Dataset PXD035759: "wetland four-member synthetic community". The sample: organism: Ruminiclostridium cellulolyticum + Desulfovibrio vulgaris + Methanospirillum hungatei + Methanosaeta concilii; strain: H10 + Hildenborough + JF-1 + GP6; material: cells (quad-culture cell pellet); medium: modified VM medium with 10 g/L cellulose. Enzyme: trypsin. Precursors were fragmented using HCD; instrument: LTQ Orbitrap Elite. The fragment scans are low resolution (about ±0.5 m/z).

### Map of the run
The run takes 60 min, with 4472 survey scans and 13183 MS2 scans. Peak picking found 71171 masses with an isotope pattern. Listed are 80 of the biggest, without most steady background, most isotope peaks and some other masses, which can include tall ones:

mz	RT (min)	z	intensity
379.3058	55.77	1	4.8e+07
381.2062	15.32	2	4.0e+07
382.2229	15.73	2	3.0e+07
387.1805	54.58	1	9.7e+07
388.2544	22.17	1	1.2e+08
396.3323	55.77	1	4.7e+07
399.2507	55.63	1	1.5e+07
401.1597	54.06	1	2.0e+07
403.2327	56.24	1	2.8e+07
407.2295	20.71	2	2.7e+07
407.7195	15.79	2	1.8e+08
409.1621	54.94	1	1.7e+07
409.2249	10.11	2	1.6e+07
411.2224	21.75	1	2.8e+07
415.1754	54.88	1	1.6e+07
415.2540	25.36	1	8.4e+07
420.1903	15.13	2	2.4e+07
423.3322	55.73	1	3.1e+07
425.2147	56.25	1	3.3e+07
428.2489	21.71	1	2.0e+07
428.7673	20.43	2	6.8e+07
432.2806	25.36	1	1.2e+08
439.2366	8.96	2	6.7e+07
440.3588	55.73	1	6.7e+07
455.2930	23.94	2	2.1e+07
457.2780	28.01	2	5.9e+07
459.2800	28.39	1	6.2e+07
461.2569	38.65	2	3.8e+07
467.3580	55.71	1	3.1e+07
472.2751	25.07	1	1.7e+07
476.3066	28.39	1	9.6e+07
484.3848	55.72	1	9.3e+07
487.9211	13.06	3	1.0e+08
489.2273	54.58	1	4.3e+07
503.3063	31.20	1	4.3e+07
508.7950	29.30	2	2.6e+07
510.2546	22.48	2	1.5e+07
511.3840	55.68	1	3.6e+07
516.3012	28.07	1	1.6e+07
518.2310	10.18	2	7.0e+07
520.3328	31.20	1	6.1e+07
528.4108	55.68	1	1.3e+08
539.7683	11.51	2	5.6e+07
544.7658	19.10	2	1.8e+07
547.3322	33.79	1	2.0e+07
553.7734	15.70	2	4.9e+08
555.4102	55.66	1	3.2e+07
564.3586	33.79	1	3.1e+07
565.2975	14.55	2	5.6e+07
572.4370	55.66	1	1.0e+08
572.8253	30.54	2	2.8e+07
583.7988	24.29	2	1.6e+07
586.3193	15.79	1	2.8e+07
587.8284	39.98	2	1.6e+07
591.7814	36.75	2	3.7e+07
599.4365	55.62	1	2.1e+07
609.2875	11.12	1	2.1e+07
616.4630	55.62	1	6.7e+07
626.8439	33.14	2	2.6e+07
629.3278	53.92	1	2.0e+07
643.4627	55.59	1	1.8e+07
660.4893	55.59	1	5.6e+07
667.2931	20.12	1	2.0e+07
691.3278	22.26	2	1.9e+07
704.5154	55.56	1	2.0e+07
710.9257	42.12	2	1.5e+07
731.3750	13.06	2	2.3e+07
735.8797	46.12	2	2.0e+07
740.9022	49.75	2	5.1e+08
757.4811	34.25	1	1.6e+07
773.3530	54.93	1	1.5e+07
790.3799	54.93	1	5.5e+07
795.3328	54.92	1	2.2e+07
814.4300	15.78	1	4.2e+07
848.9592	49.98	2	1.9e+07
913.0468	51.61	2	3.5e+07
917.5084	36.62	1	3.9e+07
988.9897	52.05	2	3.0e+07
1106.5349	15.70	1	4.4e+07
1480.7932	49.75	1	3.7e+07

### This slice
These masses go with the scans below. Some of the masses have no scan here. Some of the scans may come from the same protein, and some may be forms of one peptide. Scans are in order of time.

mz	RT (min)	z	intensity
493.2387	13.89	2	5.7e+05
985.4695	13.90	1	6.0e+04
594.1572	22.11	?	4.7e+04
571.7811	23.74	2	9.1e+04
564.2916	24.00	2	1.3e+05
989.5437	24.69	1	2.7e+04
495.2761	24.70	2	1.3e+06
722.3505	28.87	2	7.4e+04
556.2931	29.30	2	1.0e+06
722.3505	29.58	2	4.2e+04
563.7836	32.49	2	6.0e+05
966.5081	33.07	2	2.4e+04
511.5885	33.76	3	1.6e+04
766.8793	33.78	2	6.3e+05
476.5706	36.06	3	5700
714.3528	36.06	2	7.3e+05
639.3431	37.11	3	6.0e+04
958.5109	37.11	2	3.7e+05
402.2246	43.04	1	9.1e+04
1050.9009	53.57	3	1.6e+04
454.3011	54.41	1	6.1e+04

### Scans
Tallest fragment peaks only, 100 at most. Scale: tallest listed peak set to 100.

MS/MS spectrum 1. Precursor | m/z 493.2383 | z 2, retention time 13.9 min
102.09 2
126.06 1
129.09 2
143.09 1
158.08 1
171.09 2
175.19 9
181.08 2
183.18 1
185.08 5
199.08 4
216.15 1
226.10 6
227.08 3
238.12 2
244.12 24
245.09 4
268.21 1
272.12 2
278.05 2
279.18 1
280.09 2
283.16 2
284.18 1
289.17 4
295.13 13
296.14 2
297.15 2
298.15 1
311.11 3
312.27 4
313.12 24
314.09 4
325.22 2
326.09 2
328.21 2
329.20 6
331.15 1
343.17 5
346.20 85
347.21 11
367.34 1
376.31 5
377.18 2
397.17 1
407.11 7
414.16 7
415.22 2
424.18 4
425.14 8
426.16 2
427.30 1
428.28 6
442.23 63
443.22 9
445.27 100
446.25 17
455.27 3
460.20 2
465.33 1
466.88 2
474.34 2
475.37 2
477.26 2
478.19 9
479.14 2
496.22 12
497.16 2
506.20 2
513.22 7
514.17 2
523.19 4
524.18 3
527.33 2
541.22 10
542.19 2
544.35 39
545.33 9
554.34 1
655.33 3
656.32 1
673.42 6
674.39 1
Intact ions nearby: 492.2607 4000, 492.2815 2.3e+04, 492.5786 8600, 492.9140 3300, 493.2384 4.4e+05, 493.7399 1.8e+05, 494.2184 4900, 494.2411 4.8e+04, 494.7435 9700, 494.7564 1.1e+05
Peaks accounted for: 175.19: y_1 +R, 289.17: y_2 +N, 346.20: y_3 +G, 445.27: y_4 +V, 544.35: y_5 +V, 673.42: y_6 +E, 199.08: b_2 +(pyro)-QS, 313.12: b_3 +N, 442.23: b_4 +E, 541.22: b_5 +V, 329.20: y_3-NH3, 428.28: y_4-NH3, 655.33: y_6-H2O, 295.13: b_3-H2O, 424.18: b_4-H2O, 425.14: b_4-NH3, 523.19: b_5-H2O, 171.09: a_2, 414.16: a_4, 513.22: a_5, 426.16: b_4-NH3 M+1, 443.22: b_4 M+1, 446.25: y_4 M+1, 542.19: b_5 M+1, 545.33: y_5 M+1, 674.39: y_6 M+1
Peptide: (pyro)-QSNEVVGNR
Estimated probability: 99%
From: Protein RecA (recA, B8I7D2)

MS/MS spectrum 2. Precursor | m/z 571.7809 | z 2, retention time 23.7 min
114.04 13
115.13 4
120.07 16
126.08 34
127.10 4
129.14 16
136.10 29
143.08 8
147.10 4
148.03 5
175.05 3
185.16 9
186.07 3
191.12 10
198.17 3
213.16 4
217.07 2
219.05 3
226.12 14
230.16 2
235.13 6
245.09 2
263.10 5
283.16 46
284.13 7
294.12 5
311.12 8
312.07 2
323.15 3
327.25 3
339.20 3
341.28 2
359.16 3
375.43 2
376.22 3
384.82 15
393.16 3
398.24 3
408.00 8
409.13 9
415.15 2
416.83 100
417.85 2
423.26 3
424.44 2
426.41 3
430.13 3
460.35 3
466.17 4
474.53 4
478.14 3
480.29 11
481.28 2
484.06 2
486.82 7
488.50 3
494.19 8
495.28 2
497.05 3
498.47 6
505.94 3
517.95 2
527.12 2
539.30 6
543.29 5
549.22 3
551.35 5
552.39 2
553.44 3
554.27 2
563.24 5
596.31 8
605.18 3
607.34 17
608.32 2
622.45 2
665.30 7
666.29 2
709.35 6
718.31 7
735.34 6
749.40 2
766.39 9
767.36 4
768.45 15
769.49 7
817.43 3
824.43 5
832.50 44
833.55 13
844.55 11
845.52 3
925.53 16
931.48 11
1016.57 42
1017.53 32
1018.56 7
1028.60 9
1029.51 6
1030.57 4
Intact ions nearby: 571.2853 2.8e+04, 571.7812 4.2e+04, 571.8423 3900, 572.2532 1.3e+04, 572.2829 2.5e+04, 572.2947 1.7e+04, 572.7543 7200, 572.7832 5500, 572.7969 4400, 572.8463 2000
Peaks accounted for: 147.10: y_1 +K, 294.12: y_2 +M(ox), 423.26: y_3 +E, 494.19: y_4 +A, 607.34: y_5 +I, 735.34: y_6 +Q, 832.50: y_7 +P, 416.83: y_7^2, 311.12: b_2 +FY, 129.14: y_1-H2O, 718.31: y_6-NH3, 283.16: a_2, 136.10: immonium Y, 495.28: y_4 M+1, 608.32: y_5 M+1, 833.55: y_7 M+1
Peptide: FYPQIAEM(ox)K
Estimated probability: 99%
From: Citramalate synthase (Ccel_3433, B8I1T6)

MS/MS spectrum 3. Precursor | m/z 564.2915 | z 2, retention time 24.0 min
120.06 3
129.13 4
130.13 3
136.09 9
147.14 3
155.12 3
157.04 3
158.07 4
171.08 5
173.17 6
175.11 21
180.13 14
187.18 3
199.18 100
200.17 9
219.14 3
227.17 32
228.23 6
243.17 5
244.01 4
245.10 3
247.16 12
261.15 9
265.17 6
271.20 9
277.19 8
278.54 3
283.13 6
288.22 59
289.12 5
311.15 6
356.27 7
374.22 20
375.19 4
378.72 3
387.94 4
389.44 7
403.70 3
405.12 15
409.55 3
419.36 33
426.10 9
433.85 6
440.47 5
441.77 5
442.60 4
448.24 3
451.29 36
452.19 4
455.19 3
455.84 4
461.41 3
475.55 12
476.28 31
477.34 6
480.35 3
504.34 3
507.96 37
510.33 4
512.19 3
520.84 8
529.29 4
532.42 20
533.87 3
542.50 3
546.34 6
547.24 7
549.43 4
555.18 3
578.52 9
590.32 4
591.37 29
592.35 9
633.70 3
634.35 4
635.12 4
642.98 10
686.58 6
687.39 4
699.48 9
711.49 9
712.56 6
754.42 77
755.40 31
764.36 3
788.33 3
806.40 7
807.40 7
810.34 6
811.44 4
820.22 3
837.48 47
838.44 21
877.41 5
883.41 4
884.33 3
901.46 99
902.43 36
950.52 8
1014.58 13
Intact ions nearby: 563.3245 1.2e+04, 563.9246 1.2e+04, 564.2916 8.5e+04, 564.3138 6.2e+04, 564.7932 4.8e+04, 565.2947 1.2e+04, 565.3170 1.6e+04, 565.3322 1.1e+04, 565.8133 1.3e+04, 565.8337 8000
Peaks accounted for: 175.11: y_1 +R, 288.22: y_2 +L, 476.28: y_4 +ST, 591.37: y_5 +D, 754.42: y_6 +Y, 901.46: y_7 +M(ox), 451.29: y_7^2, 1014.58: y_8 +I, 507.96: y_8^2, 227.17: b_2 +II, 374.22: b_3 +M(ox), 158.07: y_1-NH3, 271.20: y_2-NH3, 883.41: y_7-H2O, 356.27: b_3-H2O, 634.35: b_5-H2O, 199.18: a_2, 136.09: immonium Y, 375.19: b_3 M+1, 477.34: y_4 M+1, 592.35: y_5 M+1, 755.40: y_6 M+1, 902.43: y_7 M+1
Peptide: IIM(ox)YDSTLR
Estimated probability: 99%
From: Citramalate synthase (Ccel_3433, B8I1T6)

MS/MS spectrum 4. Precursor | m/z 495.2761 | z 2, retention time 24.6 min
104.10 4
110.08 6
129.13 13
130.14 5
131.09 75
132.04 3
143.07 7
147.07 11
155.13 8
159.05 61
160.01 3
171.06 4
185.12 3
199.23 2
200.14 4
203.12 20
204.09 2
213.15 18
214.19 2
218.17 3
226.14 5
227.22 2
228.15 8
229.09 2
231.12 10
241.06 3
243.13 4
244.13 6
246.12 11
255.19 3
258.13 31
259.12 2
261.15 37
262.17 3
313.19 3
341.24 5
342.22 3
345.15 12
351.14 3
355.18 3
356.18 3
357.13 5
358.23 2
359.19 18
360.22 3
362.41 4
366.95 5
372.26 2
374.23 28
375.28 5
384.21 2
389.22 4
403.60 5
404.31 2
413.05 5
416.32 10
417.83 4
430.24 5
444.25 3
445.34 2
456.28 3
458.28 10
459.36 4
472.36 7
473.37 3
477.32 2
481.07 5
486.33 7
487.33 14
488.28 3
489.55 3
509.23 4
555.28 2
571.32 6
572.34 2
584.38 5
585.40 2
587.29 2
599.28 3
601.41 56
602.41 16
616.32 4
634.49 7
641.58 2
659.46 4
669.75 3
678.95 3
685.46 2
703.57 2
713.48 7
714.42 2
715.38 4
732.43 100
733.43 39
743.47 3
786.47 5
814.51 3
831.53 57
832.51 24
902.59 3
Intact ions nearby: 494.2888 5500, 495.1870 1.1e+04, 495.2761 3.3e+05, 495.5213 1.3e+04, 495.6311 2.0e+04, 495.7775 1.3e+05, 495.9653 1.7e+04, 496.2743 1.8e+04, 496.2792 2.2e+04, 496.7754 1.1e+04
Peaks accounted for: 147.07: y_1 +K, 261.15: y_2 +N, 374.23: y_3 +I, 487.33: y_4 +I, 601.41: y_5 +N, 732.43: y_6 +M, 831.53: y_7 +V, 416.32: y_7^2, 902.59: y_8 +A, 159.05: b_2 +SA, 258.13: b_3 +V, 389.22: b_4 +M, 616.32: b_6 +NI, 129.13: y_1-H2O, 243.13: y_2-H2O, 356.18: y_3-H2O, 584.38: y_5-NH3, 715.38: y_6-NH3, 599.28: b_6-NH3, 131.09: a_2, 104.10: immonium M, 375.28: y_3 M+1, 488.28: y_4 M+1, 585.40: y_5-NH3 M+1, 602.41: y_5 M+1, 733.43: y_6 M+1, 832.51: y_7 M+1
Peptide: SAVMNIINK
Estimated probability: 99%
From: Citramalate synthase (Ccel_3433, B8I1T6)

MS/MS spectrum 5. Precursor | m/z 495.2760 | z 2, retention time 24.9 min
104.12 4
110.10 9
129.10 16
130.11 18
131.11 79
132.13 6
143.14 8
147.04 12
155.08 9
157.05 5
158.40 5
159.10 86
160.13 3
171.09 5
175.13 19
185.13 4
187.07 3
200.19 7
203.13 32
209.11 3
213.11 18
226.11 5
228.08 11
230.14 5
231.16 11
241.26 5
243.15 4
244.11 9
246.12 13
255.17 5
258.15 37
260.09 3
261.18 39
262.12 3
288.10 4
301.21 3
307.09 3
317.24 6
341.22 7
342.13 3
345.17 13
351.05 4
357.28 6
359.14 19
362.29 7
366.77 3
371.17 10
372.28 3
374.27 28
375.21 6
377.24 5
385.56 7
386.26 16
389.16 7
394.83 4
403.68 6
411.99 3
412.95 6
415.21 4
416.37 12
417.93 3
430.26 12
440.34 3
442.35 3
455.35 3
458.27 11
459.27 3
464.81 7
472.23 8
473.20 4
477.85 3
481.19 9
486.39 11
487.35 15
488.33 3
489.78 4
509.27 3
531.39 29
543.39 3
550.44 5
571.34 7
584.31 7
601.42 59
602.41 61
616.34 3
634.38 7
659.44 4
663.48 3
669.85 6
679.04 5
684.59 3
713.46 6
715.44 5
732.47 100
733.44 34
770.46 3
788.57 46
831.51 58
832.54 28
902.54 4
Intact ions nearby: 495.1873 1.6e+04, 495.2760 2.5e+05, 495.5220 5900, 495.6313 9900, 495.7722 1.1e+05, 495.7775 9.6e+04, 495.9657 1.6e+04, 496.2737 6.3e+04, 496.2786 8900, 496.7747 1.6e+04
Same precursor as scan 4 and at about the same time. The peaks in common include that scan's y_2, y_3, y_4, y_5, y_6, y_7, y_7^2 and y_8.
Peaks accounted for: 147.04: y_1 +K, 261.18: y_2 +N, 374.27: y_3 +I, 487.35: y_4 +I, 601.42: y_5 +N, 732.47: y_6 +M, 831.51: y_7 +V, 416.37: y_7^2, 902.54: y_8 +A, 159.10: b_2 +SA, 258.15: b_3 +V, 389.16: b_4 +M, 616.34: b_6 +NI, 129.10: y_1-H2O, 130.11: y_1-NH3, 243.15: y_2-H2O, 357.28: y_3-NH3, 715.44: y_6-NH3, 371.17: b_4-H2O, 131.11: a_2, 230.14: a_3, 244.11: y_2-NH3 or y_4^2, 486.39: parent-H2O^2, 104.12: immonium M, 372.28: b_4-H2O M+1, 375.21: y_3 M+1, 488.33: y_4 M+1, 733.44: y_6 M+1, 832.54: y_7 M+1
Peptide: SAVMNIINK
Estimated probability: 99%
From: Citramalate synthase (Ccel_3433, B8I1T6)

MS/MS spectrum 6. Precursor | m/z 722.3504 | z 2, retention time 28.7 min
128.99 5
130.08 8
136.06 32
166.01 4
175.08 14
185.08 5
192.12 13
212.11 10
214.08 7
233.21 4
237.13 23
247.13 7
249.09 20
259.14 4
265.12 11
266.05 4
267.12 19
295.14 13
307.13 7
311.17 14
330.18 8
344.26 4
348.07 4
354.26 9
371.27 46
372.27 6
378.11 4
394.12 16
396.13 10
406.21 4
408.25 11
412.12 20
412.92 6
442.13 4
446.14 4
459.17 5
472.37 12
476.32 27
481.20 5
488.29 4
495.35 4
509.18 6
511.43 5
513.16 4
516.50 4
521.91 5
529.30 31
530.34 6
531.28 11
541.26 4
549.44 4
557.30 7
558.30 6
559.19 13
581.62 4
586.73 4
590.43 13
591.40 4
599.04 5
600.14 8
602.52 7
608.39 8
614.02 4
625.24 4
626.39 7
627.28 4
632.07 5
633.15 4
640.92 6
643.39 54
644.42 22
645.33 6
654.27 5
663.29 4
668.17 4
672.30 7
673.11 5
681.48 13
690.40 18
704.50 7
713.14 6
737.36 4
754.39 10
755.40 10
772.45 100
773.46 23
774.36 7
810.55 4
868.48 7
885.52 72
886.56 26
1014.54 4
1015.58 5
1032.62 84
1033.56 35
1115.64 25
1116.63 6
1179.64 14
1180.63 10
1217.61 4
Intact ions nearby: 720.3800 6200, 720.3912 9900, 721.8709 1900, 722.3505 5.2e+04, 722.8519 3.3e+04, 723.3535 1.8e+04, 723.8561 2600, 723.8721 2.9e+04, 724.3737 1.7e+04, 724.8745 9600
Peaks accounted for: 175.08: y_1 +R, 371.27: y_3 +PV, 472.37: y_4 +T, 529.30: y_5 +G, 643.39: y_6 +N, 772.45: y_7 +E, 885.52: y_8 +L, 1032.62: y_9 +F, 1179.64: y_10 +M(ox), 590.43: y_10^2, 265.12: b_2 +YT, 412.12: b_3 +M(ox), 559.19: b_4 +F, 672.30: b_5 +L, 354.26: y_3-NH3, 511.43: y_5-H2O, 626.39: y_6-NH3, 754.39: y_7-H2O, 868.48: y_8-NH3, 1014.54: y_9-H2O, 1015.58: y_9-NH3, 247.13: b_2-H2O, 394.12: b_3-H2O, 541.26: b_4-H2O, 654.27: b_5-H2O, 237.13: a_2, 531.28: a_4, 372.27: y_3 M+1, 412.92: b_3 M+1, 530.34: y_5 M+1, 644.42: y_6 M+1, 773.46: y_7 M+1, 886.56: y_8 M+1, 1033.56: y_9 M+1, 1180.63: y_10 M+1
Peptide: YTM(ox)FLENGTPVR
Estimated probability: 99%
From: LysM domain-containing protein (Ccel_1507, B8I233)

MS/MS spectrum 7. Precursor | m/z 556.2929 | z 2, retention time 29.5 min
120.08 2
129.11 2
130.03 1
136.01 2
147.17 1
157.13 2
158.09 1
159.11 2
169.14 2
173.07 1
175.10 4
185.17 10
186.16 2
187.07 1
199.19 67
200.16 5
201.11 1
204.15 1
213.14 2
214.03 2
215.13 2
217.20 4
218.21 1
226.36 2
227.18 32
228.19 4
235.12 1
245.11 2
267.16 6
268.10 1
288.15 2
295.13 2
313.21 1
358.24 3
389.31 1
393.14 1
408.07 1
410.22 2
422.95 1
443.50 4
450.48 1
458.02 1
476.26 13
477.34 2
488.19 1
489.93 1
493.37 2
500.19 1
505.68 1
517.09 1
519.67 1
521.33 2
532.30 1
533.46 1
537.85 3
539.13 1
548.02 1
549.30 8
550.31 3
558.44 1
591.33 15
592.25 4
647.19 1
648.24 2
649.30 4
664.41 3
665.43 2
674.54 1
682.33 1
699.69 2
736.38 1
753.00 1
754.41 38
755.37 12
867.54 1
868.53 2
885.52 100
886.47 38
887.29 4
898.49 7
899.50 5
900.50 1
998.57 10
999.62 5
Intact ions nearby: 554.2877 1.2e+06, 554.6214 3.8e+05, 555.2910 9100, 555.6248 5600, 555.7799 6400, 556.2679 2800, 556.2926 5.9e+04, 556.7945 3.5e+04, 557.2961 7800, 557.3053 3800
Relative to scan 3, the neutral mass is about 16.00 Da lighter. Shared peaks include that scan's b_2, y_1, y_4, y_5 and y_6. Shifted by that mass: that scan's b_3 to 358.24, y_7 to 885.52, y_8 to 998.57.
Peaks accounted for: 175.10: y_1 +R, 476.26: y_4 +STL, 591.33: y_5 +D, 754.41: y_6 +Y, 885.52: y_7 +M, 998.57: y_8 +I, 227.18: b_2 +II, 358.24: b_3 +M, 199.19: a_2, 136.01: immonium Y, 477.34: y_4 M+1, 592.25: y_5 M+1, 755.37: y_6 M+1, 886.47: y_7 M+1, 999.62: y_8 M+1
Peptide: IIMYDSTLR
Estimated probability: 99%
From: Citramalate synthase (Ccel_3433, B8I1T6)

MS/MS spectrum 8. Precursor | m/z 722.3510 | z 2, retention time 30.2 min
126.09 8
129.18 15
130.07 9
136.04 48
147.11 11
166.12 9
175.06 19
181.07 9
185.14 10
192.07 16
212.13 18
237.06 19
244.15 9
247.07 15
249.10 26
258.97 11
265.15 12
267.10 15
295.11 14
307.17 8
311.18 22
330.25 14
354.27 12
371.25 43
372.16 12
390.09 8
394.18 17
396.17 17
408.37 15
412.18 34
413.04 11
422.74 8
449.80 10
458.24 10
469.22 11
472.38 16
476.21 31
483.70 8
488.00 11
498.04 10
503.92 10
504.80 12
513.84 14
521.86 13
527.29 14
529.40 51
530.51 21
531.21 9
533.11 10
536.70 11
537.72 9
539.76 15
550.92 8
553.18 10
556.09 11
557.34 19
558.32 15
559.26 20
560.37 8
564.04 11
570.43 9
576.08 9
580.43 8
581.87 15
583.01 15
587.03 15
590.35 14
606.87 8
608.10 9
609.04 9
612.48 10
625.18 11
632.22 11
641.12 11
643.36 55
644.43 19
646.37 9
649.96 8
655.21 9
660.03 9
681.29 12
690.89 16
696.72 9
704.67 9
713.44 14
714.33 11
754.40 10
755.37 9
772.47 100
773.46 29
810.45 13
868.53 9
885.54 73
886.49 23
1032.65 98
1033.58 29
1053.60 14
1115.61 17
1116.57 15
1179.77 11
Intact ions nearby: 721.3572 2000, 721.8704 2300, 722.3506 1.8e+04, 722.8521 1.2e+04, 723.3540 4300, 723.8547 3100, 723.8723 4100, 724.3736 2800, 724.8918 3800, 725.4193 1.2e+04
The same precursor as scan 6. Recurring here: scan 6's y_4, y_5, y_6, y_7, y_8, y_9, y_10 and y_10^2.
Peaks accounted for: 175.06: y_1 +R, 371.25: y_3 +PV, 472.38: y_4 +T, 529.40: y_5 +G, 643.36: y_6 +N, 772.47: y_7 +E, 885.54: y_8 +L, 1032.65: y_9 +F, 1179.77: y_10 +M(ox), 590.35: y_10^2, 265.15: b_2 +YT, 412.18: b_3 +M(ox), 559.26: b_4 +F, 354.27: y_3-NH3, 754.40: y_7-H2O, 868.53: y_8-NH3, 247.07: b_2-H2O, 394.18: b_3-H2O, 713.44: parent-H2O^2, 372.16: y_3 M+1, 413.04: b_3 M+1, 530.51: y_5 M+1, 560.37: b_4 M+1, 644.43: y_6 M+1, 773.46: y_7 M+1, 886.49: y_8 M+1, 1033.58: y_9 M+1
Peptide: YTM(ox)FLENGTPVR
Estimated probability: 99%
From: LysM domain-containing protein (Ccel_1507, B8I233)

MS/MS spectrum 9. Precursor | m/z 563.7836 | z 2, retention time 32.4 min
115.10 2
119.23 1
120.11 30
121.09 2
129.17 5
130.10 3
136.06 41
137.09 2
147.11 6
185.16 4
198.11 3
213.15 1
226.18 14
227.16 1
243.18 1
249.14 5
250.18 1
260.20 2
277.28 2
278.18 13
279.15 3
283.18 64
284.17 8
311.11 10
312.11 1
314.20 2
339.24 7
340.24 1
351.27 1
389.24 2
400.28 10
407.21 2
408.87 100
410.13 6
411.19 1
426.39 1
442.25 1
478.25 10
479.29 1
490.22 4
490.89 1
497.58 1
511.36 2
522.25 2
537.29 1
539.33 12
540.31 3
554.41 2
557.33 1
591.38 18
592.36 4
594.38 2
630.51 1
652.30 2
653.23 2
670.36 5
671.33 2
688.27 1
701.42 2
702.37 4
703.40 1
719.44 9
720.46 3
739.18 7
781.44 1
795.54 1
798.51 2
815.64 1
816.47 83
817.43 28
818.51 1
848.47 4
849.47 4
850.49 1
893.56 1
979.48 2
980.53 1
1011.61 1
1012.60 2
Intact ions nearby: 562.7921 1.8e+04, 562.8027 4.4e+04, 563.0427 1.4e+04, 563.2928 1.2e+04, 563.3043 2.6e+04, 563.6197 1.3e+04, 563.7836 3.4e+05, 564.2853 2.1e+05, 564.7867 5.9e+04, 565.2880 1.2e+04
Against scan 2, this peptide measures about 15.99 Da lighter. Recurring here: that scan's b_2 and y_1. Moved by the same mass: scan 2's y_2 to 278.18, y_4 to 478.25, y_5 to 591.38, y_6 to 719.44, y_7 to 816.47.
Peaks accounted for: 147.11: y_1 +K, 278.18: y_2 +M, 478.25: y_4 +AE, 591.38: y_5 +I, 719.44: y_6 +Q, 816.47: y_7 +P, 408.87: y_7^2, 979.48: y_8 +Y, 490.22: y_8^2, 311.11: b_2 +FY, 849.47: b_7, 129.17: y_1-H2O, 283.18: a_2, 136.06: immonium Y, 479.29: y_4 M+1, 592.36: y_5 M+1, 817.43: y_7 M+1, 850.49: b_7 M+1
Peptide: FYPQIAEMK
Estimated probability: 99%
From: Citramalate synthase (Ccel_3433, B8I1T6)

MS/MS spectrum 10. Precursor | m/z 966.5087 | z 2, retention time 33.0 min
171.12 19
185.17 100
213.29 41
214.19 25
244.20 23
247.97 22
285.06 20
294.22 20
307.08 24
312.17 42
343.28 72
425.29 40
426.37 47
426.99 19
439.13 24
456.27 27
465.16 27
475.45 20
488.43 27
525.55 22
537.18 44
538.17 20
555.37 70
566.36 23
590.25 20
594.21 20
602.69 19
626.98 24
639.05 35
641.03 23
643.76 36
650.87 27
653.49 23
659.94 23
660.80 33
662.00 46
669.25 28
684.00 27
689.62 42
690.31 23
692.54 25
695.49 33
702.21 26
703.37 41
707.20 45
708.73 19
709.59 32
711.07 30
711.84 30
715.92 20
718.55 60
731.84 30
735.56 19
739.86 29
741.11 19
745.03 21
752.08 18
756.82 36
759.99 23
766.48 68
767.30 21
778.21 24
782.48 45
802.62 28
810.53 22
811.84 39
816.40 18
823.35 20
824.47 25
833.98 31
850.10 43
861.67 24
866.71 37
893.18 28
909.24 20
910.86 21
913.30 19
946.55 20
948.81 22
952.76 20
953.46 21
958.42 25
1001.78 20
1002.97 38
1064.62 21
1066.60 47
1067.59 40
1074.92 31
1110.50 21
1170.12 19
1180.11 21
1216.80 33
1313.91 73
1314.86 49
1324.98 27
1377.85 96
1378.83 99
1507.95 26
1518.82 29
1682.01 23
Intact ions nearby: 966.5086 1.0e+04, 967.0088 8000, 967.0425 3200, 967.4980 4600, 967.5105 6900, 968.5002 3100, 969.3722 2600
Peaks accounted for: 766.48: y_7, 1066.60: y_10 +NSV, 641.03: y_12^2 +TI, 1377.85: y_13 +P, 689.62: y_13^2, 213.29: b_2 +VI, 312.17: b_3 +V, 426.37: b_4 +N, 555.37: b_5 +E, 866.71: b_8 +PTI, 294.22: b_3-H2O, 735.56: b_7-H2O, 1507.95: b_15-H2O, 185.17: a_2, 767.30: y_7 M+1, 1378.83: y_13 M+1
Peptide: VIVNEPTINSVNSSAM(ox)IK
Estimated probability: 99%
From: Citramalate synthase (Ccel_3433, B8I1T6)

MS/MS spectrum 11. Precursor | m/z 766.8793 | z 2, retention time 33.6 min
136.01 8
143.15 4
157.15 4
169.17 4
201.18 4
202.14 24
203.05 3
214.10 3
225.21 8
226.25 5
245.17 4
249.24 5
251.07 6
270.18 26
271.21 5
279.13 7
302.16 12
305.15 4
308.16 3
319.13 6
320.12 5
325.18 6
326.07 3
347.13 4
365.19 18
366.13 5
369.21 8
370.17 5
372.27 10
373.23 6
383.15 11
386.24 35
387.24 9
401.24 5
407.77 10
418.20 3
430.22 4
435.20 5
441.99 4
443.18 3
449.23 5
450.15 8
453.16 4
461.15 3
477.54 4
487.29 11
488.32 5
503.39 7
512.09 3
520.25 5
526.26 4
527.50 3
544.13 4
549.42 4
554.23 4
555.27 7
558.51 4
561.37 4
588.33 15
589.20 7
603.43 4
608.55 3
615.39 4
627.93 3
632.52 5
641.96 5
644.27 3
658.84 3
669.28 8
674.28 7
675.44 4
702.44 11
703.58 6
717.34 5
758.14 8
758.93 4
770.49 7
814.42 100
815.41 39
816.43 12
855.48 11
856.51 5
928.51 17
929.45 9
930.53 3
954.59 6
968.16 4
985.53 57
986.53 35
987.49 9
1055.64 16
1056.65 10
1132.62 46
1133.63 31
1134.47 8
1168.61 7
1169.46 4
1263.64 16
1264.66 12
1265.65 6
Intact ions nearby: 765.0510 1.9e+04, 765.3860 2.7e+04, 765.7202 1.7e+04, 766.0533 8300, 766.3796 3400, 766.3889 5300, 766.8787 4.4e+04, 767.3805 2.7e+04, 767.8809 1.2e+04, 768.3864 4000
Peaks accounted for: 386.24: y_4, 487.29: y_5 +T, 588.33: y_6 +T, 814.42: y_8 +PE, 407.77: y_8^2, 928.51: y_9 +N, 985.53: y_10 +G, 1132.62: y_11 +F, 1263.64: y_12 +M, 270.18: b_3 +VGI, 401.24: b_4 +M, 369.21: y_4-NH3, 383.15: b_4-H2O, 702.44: b_7-NH3, 520.25: a_5, 387.24: y_4 M+1, 589.20: y_6 M+1, 703.58: b_7-NH3 M+1, 815.41: y_8 M+1, 929.45: y_9 M+1, 986.53: y_10 M+1, 1133.63: y_11 M+1, 1264.66: y_12 M+1
Peptide: VGIMFGNPETTPGGR
Estimated probability: 99%
From: Protein RecA (recA, B8I7D2)

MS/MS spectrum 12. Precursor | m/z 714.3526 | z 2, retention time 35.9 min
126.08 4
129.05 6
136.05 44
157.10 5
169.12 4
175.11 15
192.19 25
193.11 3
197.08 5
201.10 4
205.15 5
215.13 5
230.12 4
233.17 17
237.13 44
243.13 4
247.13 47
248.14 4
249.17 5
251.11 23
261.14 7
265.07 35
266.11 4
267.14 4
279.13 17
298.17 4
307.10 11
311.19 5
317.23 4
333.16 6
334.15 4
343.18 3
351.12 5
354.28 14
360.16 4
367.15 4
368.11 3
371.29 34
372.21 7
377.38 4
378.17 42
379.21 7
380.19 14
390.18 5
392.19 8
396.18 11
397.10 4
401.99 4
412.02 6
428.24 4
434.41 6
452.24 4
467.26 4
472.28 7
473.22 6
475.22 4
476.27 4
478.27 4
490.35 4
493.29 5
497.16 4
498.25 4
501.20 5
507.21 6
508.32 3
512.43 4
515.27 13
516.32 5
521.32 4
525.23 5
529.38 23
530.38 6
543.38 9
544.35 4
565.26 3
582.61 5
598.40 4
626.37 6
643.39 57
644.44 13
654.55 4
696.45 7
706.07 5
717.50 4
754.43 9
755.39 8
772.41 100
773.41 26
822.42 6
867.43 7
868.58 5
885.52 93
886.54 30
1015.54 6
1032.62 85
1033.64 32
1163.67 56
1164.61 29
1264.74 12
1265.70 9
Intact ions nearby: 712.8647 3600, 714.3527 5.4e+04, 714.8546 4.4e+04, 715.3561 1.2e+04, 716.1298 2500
Relative to scan 6, the neutral mass is about 16.00 Da lighter. The peaks in common include that scan's y_1, y_3, y_4, y_5, y_6, y_7, y_8 and y_9. Moved by the same mass: scan 6's b_3 to 396.18, b_4 to 543.38, y_10 to 1163.67.
Peaks accounted for: 175.11: y_1 +R, 371.29: y_3 +PV, 472.28: y_4 +T, 529.38: y_5 +G, 643.39: y_6 +N, 772.41: y_7 +E, 885.52: y_8 +L, 1032.62: y_9 +F, 1163.67: y_10 +M, 1264.74: y_11 +T, 265.07: b_2 +YT, 396.18: b_3 +M, 543.38: b_4 +F, 157.10: y_1-H2O, 354.28: y_3-NH3, 626.37: y_6-NH3, 754.43: y_7-H2O, 867.43: y_8-H2O, 1015.54: y_9-NH3, 247.13: b_2-H2O, 378.17: b_3-H2O, 525.23: b_4-H2O, 237.13: a_2, 515.27: a_4, 372.21: y_3 M+1, 397.10: b_3 M+1, 530.38: y_5 M+1, 544.35: b_4 M+1, 644.44: y_6 M+1, 773.41: y_7 M+1, 886.54: y_8 M+1, 1033.64: y_9 M+1, 1164.61: y_10 M+1, 1265.70: y_11 M+1
Peptide: YTMFLENGTPVR
Estimated probability: 99%
From: LysM domain-containing protein (Ccel_1507, B8I233)

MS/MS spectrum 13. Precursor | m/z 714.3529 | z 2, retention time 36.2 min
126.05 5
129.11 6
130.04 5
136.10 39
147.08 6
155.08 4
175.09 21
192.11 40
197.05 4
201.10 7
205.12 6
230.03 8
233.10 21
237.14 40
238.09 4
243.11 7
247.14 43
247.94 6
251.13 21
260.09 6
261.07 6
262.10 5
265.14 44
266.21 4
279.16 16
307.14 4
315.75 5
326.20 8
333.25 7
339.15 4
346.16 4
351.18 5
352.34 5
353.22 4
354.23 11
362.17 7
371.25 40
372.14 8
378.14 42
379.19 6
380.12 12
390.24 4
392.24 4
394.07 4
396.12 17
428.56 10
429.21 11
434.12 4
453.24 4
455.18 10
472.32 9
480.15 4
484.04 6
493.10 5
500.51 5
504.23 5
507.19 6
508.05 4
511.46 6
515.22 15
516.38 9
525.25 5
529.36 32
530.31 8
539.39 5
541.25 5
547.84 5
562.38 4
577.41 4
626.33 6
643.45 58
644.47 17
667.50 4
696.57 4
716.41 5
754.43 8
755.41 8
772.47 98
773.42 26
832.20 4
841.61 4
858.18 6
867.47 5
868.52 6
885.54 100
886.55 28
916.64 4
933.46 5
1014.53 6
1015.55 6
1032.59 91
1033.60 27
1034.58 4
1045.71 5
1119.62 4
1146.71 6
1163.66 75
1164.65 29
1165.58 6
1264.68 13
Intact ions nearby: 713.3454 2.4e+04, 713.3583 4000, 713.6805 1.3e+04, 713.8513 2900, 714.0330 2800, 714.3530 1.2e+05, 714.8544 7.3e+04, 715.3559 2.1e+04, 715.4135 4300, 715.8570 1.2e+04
The same precursor as scan 12 and at about the same time. Recurring here: that scan's y_4, y_5, y_6, y_7, y_8, y_9, y_10 and y_11.
Peaks accounted for: 175.09: y_1 +R, 371.25: y_3 +PV, 472.32: y_4 +T, 529.36: y_5 +G, 643.45: y_6 +N, 772.47: y_7 +E, 885.54: y_8 +L, 1032.59: y_9 +F, 1163.66: y_10 +M, 1264.68: y_11 +T, 265.14: b_2 +YT, 396.12: b_3 +M, 354.23: y_3-NH3, 626.33: y_6-NH3, 754.43: y_7-H2O, 867.47: y_8-H2O, 868.52: y_8-NH3, 1014.53: y_9-H2O, 1015.55: y_9-NH3, 247.14: b_2-H2O, 378.14: b_3-H2O, 525.25: b_4-H2O, 237.14: a_2, 515.22: a_4, 372.14: y_3 M+1, 530.31: y_5 M+1, 644.47: y_6 M+1, 773.42: y_7 M+1, 886.55: y_8 M+1, 1033.60: y_9 M+1, 1164.65: y_10 M+1
Peptide: YTMFLENGTPVR
Estimated probability: 99%
From: LysM domain-containing protein (Ccel_1507, B8I233)

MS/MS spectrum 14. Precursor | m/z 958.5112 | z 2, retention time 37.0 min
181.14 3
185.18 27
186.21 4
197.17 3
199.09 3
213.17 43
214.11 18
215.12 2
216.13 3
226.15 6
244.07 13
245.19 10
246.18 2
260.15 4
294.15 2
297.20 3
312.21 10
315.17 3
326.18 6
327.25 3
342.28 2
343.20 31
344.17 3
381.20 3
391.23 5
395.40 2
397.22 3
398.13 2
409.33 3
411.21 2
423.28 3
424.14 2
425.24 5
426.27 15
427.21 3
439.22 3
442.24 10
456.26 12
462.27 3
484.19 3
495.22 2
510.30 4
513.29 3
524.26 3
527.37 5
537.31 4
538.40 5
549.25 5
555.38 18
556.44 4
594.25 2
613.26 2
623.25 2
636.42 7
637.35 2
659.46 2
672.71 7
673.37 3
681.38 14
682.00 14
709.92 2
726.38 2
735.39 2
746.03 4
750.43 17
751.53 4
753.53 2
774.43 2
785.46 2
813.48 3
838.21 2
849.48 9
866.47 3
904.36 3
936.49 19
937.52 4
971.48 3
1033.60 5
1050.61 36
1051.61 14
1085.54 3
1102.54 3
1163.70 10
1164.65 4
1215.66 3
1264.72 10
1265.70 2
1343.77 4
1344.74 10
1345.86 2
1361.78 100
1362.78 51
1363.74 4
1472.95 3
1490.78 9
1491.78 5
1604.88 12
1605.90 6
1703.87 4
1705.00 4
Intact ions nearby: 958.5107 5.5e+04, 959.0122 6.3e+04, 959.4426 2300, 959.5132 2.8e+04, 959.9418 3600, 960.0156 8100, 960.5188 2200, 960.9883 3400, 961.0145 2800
Against scan 10, this peptide measures about 15.99 Da lighter. Recurring here: that scan's b_2, b_3, b_4, b_5 and b_8. Moved by the same mass, divided by the ion's charge: that scan's y_7 to 750.43, y_10 to 1050.61, y_13 to 1361.78, y_13^2 to 681.38.
Peaks accounted for: 260.15: y_2 +IK, 391.23: y_3 +M, 462.27: y_4 +A, 549.25: y_5 +S, 636.42: y_6 +S, 750.43: y_7 +N, 936.49: y_9 +SV, 1050.61: y_10 +N, 1163.70: y_11 +I, 1264.72: y_12 +T, 1361.78: y_13 +P, 681.38: y_13^2, 1490.78: y_14 +E, 746.03: y_14^2, 1604.88: y_15 +N, 1703.87: y_16 +V, 213.17: b_2 +VI, 312.21: b_3 +V, 426.27: b_4 +N, 555.38: b_5 +E, 753.53: b_7 +PT, 866.47: b_8 +I, 1033.60: y_10-NH3, 1343.77: y_13-H2O, 1344.74: y_13-NH3, 409.33: b_4-NH3, 537.31: b_5-H2O, 538.40: b_5-NH3, 735.39: b_7-H2O, 185.18: a_2, 527.37: a_5, 849.48: y_8 or b_8-NH3, 427.21: b_4 M+1, 556.44: b_5 M+1, 637.35: y_6 M+1, 751.53: y_7 M+1, 937.52: y_9 M+1, 1051.61: y_10 M+1, 1164.65: y_11 M+1, 1265.70: y_12 M+1, 1345.86: y_13-NH3 M+1, 1362.78: y_13 M+1, 1491.78: y_14 M+1, 1605.90: y_15 M+1, 1705.00: y_16 M+1
Peptide: VIVNEPTINSVNSSAMIK
Estimated probability: 99%
From: Citramalate synthase (Ccel_3433, B8I1T6)

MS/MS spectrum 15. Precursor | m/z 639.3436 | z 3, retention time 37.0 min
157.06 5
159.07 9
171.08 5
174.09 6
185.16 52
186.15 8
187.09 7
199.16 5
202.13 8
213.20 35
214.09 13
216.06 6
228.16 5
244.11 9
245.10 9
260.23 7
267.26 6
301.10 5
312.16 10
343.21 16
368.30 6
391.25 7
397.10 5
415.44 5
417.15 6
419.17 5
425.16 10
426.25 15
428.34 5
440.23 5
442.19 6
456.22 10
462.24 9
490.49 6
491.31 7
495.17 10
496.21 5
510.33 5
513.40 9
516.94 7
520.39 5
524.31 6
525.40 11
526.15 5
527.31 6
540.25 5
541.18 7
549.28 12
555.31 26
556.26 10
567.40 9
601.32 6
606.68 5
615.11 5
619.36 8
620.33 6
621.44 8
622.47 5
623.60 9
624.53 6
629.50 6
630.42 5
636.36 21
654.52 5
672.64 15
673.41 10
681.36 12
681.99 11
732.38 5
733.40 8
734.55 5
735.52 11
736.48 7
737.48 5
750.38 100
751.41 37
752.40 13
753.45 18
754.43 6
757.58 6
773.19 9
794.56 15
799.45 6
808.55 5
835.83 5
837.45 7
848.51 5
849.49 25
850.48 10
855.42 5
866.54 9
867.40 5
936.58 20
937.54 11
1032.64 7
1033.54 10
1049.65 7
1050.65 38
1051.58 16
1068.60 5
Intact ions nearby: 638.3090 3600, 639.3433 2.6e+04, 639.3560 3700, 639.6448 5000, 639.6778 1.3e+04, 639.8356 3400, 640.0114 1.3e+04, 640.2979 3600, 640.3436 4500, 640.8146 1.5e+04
Same neutral mass as scan 14, in a different charge state and at about the same time. Shared peaks include that scan's y_3, y_4, y_5, y_6, y_7, y_9, y_10 and y_13^2.
Peaks accounted for: 260.23: y_2 +IK, 391.25: y_3 +M, 462.24: y_4 +A, 549.28: y_5 +S, 636.36: y_6 +S, 750.38: y_7 +N, 849.49: y_8 +V, 936.58: y_9 +S, 1050.65: y_10 +N, 681.36: y_13^2 +PTI, 213.20: b_2 +VI, 312.16: b_3 +V, 426.25: b_4 +N, 555.31: b_5 +E, 753.45: b_7 +PT, 866.54: b_8 +I, 619.36: y_6-NH3, 732.38: y_7-H2O, 733.40: y_7-NH3, 1033.54: y_10-NH3, 735.52: b_7-H2O, 848.51: b_8-H2O, 525.40: b_10-H2O^2, 185.16: a_2, 556.26: b_5 M+1, 751.41: y_7 M+1, 850.48: y_8 M+1, 867.40: b_8 M+1, 937.54: y_9 M+1, 1051.58: y_10 M+1
Peptide: VIVNEPTINSVNSSAMIK
Estimated probability: 99%
From: Citramalate synthase (Ccel_3433, B8I1T6)

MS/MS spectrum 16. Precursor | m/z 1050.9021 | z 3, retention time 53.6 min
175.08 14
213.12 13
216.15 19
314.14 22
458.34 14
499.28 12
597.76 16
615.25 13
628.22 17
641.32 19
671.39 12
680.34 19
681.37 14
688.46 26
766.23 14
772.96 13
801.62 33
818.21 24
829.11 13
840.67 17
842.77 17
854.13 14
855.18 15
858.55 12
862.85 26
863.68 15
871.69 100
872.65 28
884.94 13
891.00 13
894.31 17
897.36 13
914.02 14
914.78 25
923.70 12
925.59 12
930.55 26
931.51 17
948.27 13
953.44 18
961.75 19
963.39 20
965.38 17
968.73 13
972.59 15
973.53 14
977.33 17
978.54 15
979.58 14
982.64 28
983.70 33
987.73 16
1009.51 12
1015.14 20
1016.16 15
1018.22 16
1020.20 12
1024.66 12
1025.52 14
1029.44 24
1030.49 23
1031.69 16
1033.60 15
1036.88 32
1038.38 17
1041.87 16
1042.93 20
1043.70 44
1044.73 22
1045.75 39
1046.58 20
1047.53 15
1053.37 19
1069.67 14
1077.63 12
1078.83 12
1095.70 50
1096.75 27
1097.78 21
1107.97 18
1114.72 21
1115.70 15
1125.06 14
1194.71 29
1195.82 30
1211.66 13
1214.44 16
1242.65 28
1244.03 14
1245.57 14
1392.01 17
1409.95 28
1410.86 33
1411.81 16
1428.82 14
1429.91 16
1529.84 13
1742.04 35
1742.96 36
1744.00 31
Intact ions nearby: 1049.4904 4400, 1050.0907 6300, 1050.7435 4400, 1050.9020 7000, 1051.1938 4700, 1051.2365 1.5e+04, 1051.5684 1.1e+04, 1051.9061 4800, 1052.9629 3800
Peaks accounted for: 175.08: y_1 +R, 458.34: y_4 +ALV, 688.46: y_6 +TE, 801.62: y_7 +I, 930.55: y_8 +E, 1043.70: y_9 +L, 1114.72: y_10 +A, 1242.65: y_11 +Q, 1428.82: y_13 +GE, 1529.84: y_14 +T, 1742.04: y_16 +PD, 871.69: y_16^2, 982.64: b_9, 1095.70: b_10 +I, 1194.71: b_11 +V, 1409.95: b_13 +SQ, 1410.86: y_13-H2O, 1077.63: b_10-H2O, 931.51: y_8 M+1, 1044.73: y_9 M+1, 1096.75: b_10 M+1, 1115.70: y_10 M+1, 1411.81: y_13-H2O M+1, 1429.91: y_13 M+1, 1742.96: y_16 M+1
Peptide: KLGVDIENLIVSQPDTGEQALEITEALVR
Estimated probability: 99%
From: Protein RecA (recA, B8I7D2)

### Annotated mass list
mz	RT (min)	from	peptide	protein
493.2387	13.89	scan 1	(pyro)-QSNEVVGNR	recA
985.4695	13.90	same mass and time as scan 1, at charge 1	(pyro)-QSNEVVGNR	recA
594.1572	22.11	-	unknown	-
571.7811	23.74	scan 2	FYPQIAEM(ox)K	Citramalate synthase (B8I1T6)
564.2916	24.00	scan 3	IIM(ox)YDSTLR	Citramalate synthase (B8I1T6)
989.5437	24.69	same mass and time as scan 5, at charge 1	SAVMNIINK	Citramalate synthase (B8I1T6)
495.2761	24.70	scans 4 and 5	SAVMNIINK	Citramalate synthase (B8I1T6)
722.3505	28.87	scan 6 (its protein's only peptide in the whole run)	YTM(ox)FLENGTPVR	LysM domain-containing protein (B8I233) (rests on one peptide)
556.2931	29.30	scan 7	IIMYDSTLR	Citramalate synthase (B8I1T6)
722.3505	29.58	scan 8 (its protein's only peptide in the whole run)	YTM(ox)FLENGTPVR	LysM domain-containing protein (B8I233) (rests on one peptide)
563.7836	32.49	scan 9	FYPQIAEMK	Citramalate synthase (B8I1T6)
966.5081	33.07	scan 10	VIVNEPTINSVNSSAM(ox)IK	Citramalate synthase (B8I1T6)
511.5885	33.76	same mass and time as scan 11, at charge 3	VGIMFGNPETTPGGR	recA
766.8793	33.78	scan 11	VGIMFGNPETTPGGR	recA
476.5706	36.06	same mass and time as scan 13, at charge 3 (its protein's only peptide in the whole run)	YTMFLENGTPVR	LysM domain-containing protein (B8I233) (rests on one peptide)
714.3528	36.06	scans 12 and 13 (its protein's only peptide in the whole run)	YTMFLENGTPVR	LysM domain-containing protein (B8I233) (rests on one peptide)
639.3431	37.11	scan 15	VIVNEPTINSVNSSAMIK	Citramalate synthase (B8I1T6)
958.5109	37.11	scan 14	VIVNEPTINSVNSSAMIK	Citramalate synthase (B8I1T6)
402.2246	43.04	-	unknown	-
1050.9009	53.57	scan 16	KLGVDIENLIVSQPDTGEQALEITEALVR	recA
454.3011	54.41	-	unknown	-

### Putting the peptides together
- Scans 1, 11 and 16: 3 peptides of Protein RecA (recA, B8I7D2). These scans cover residues 104-132, 197-211 and 231-239 of its 347 residues.
- Scans 2, 3, 4, 5, 7, 9, 10, 14 and 15: 4 peptides of Citramalate synthase (Ccel_3433, B8I1T6). These scans cover residues 6-14, 338-346, 404-421 and 453-461 of its 520 residues.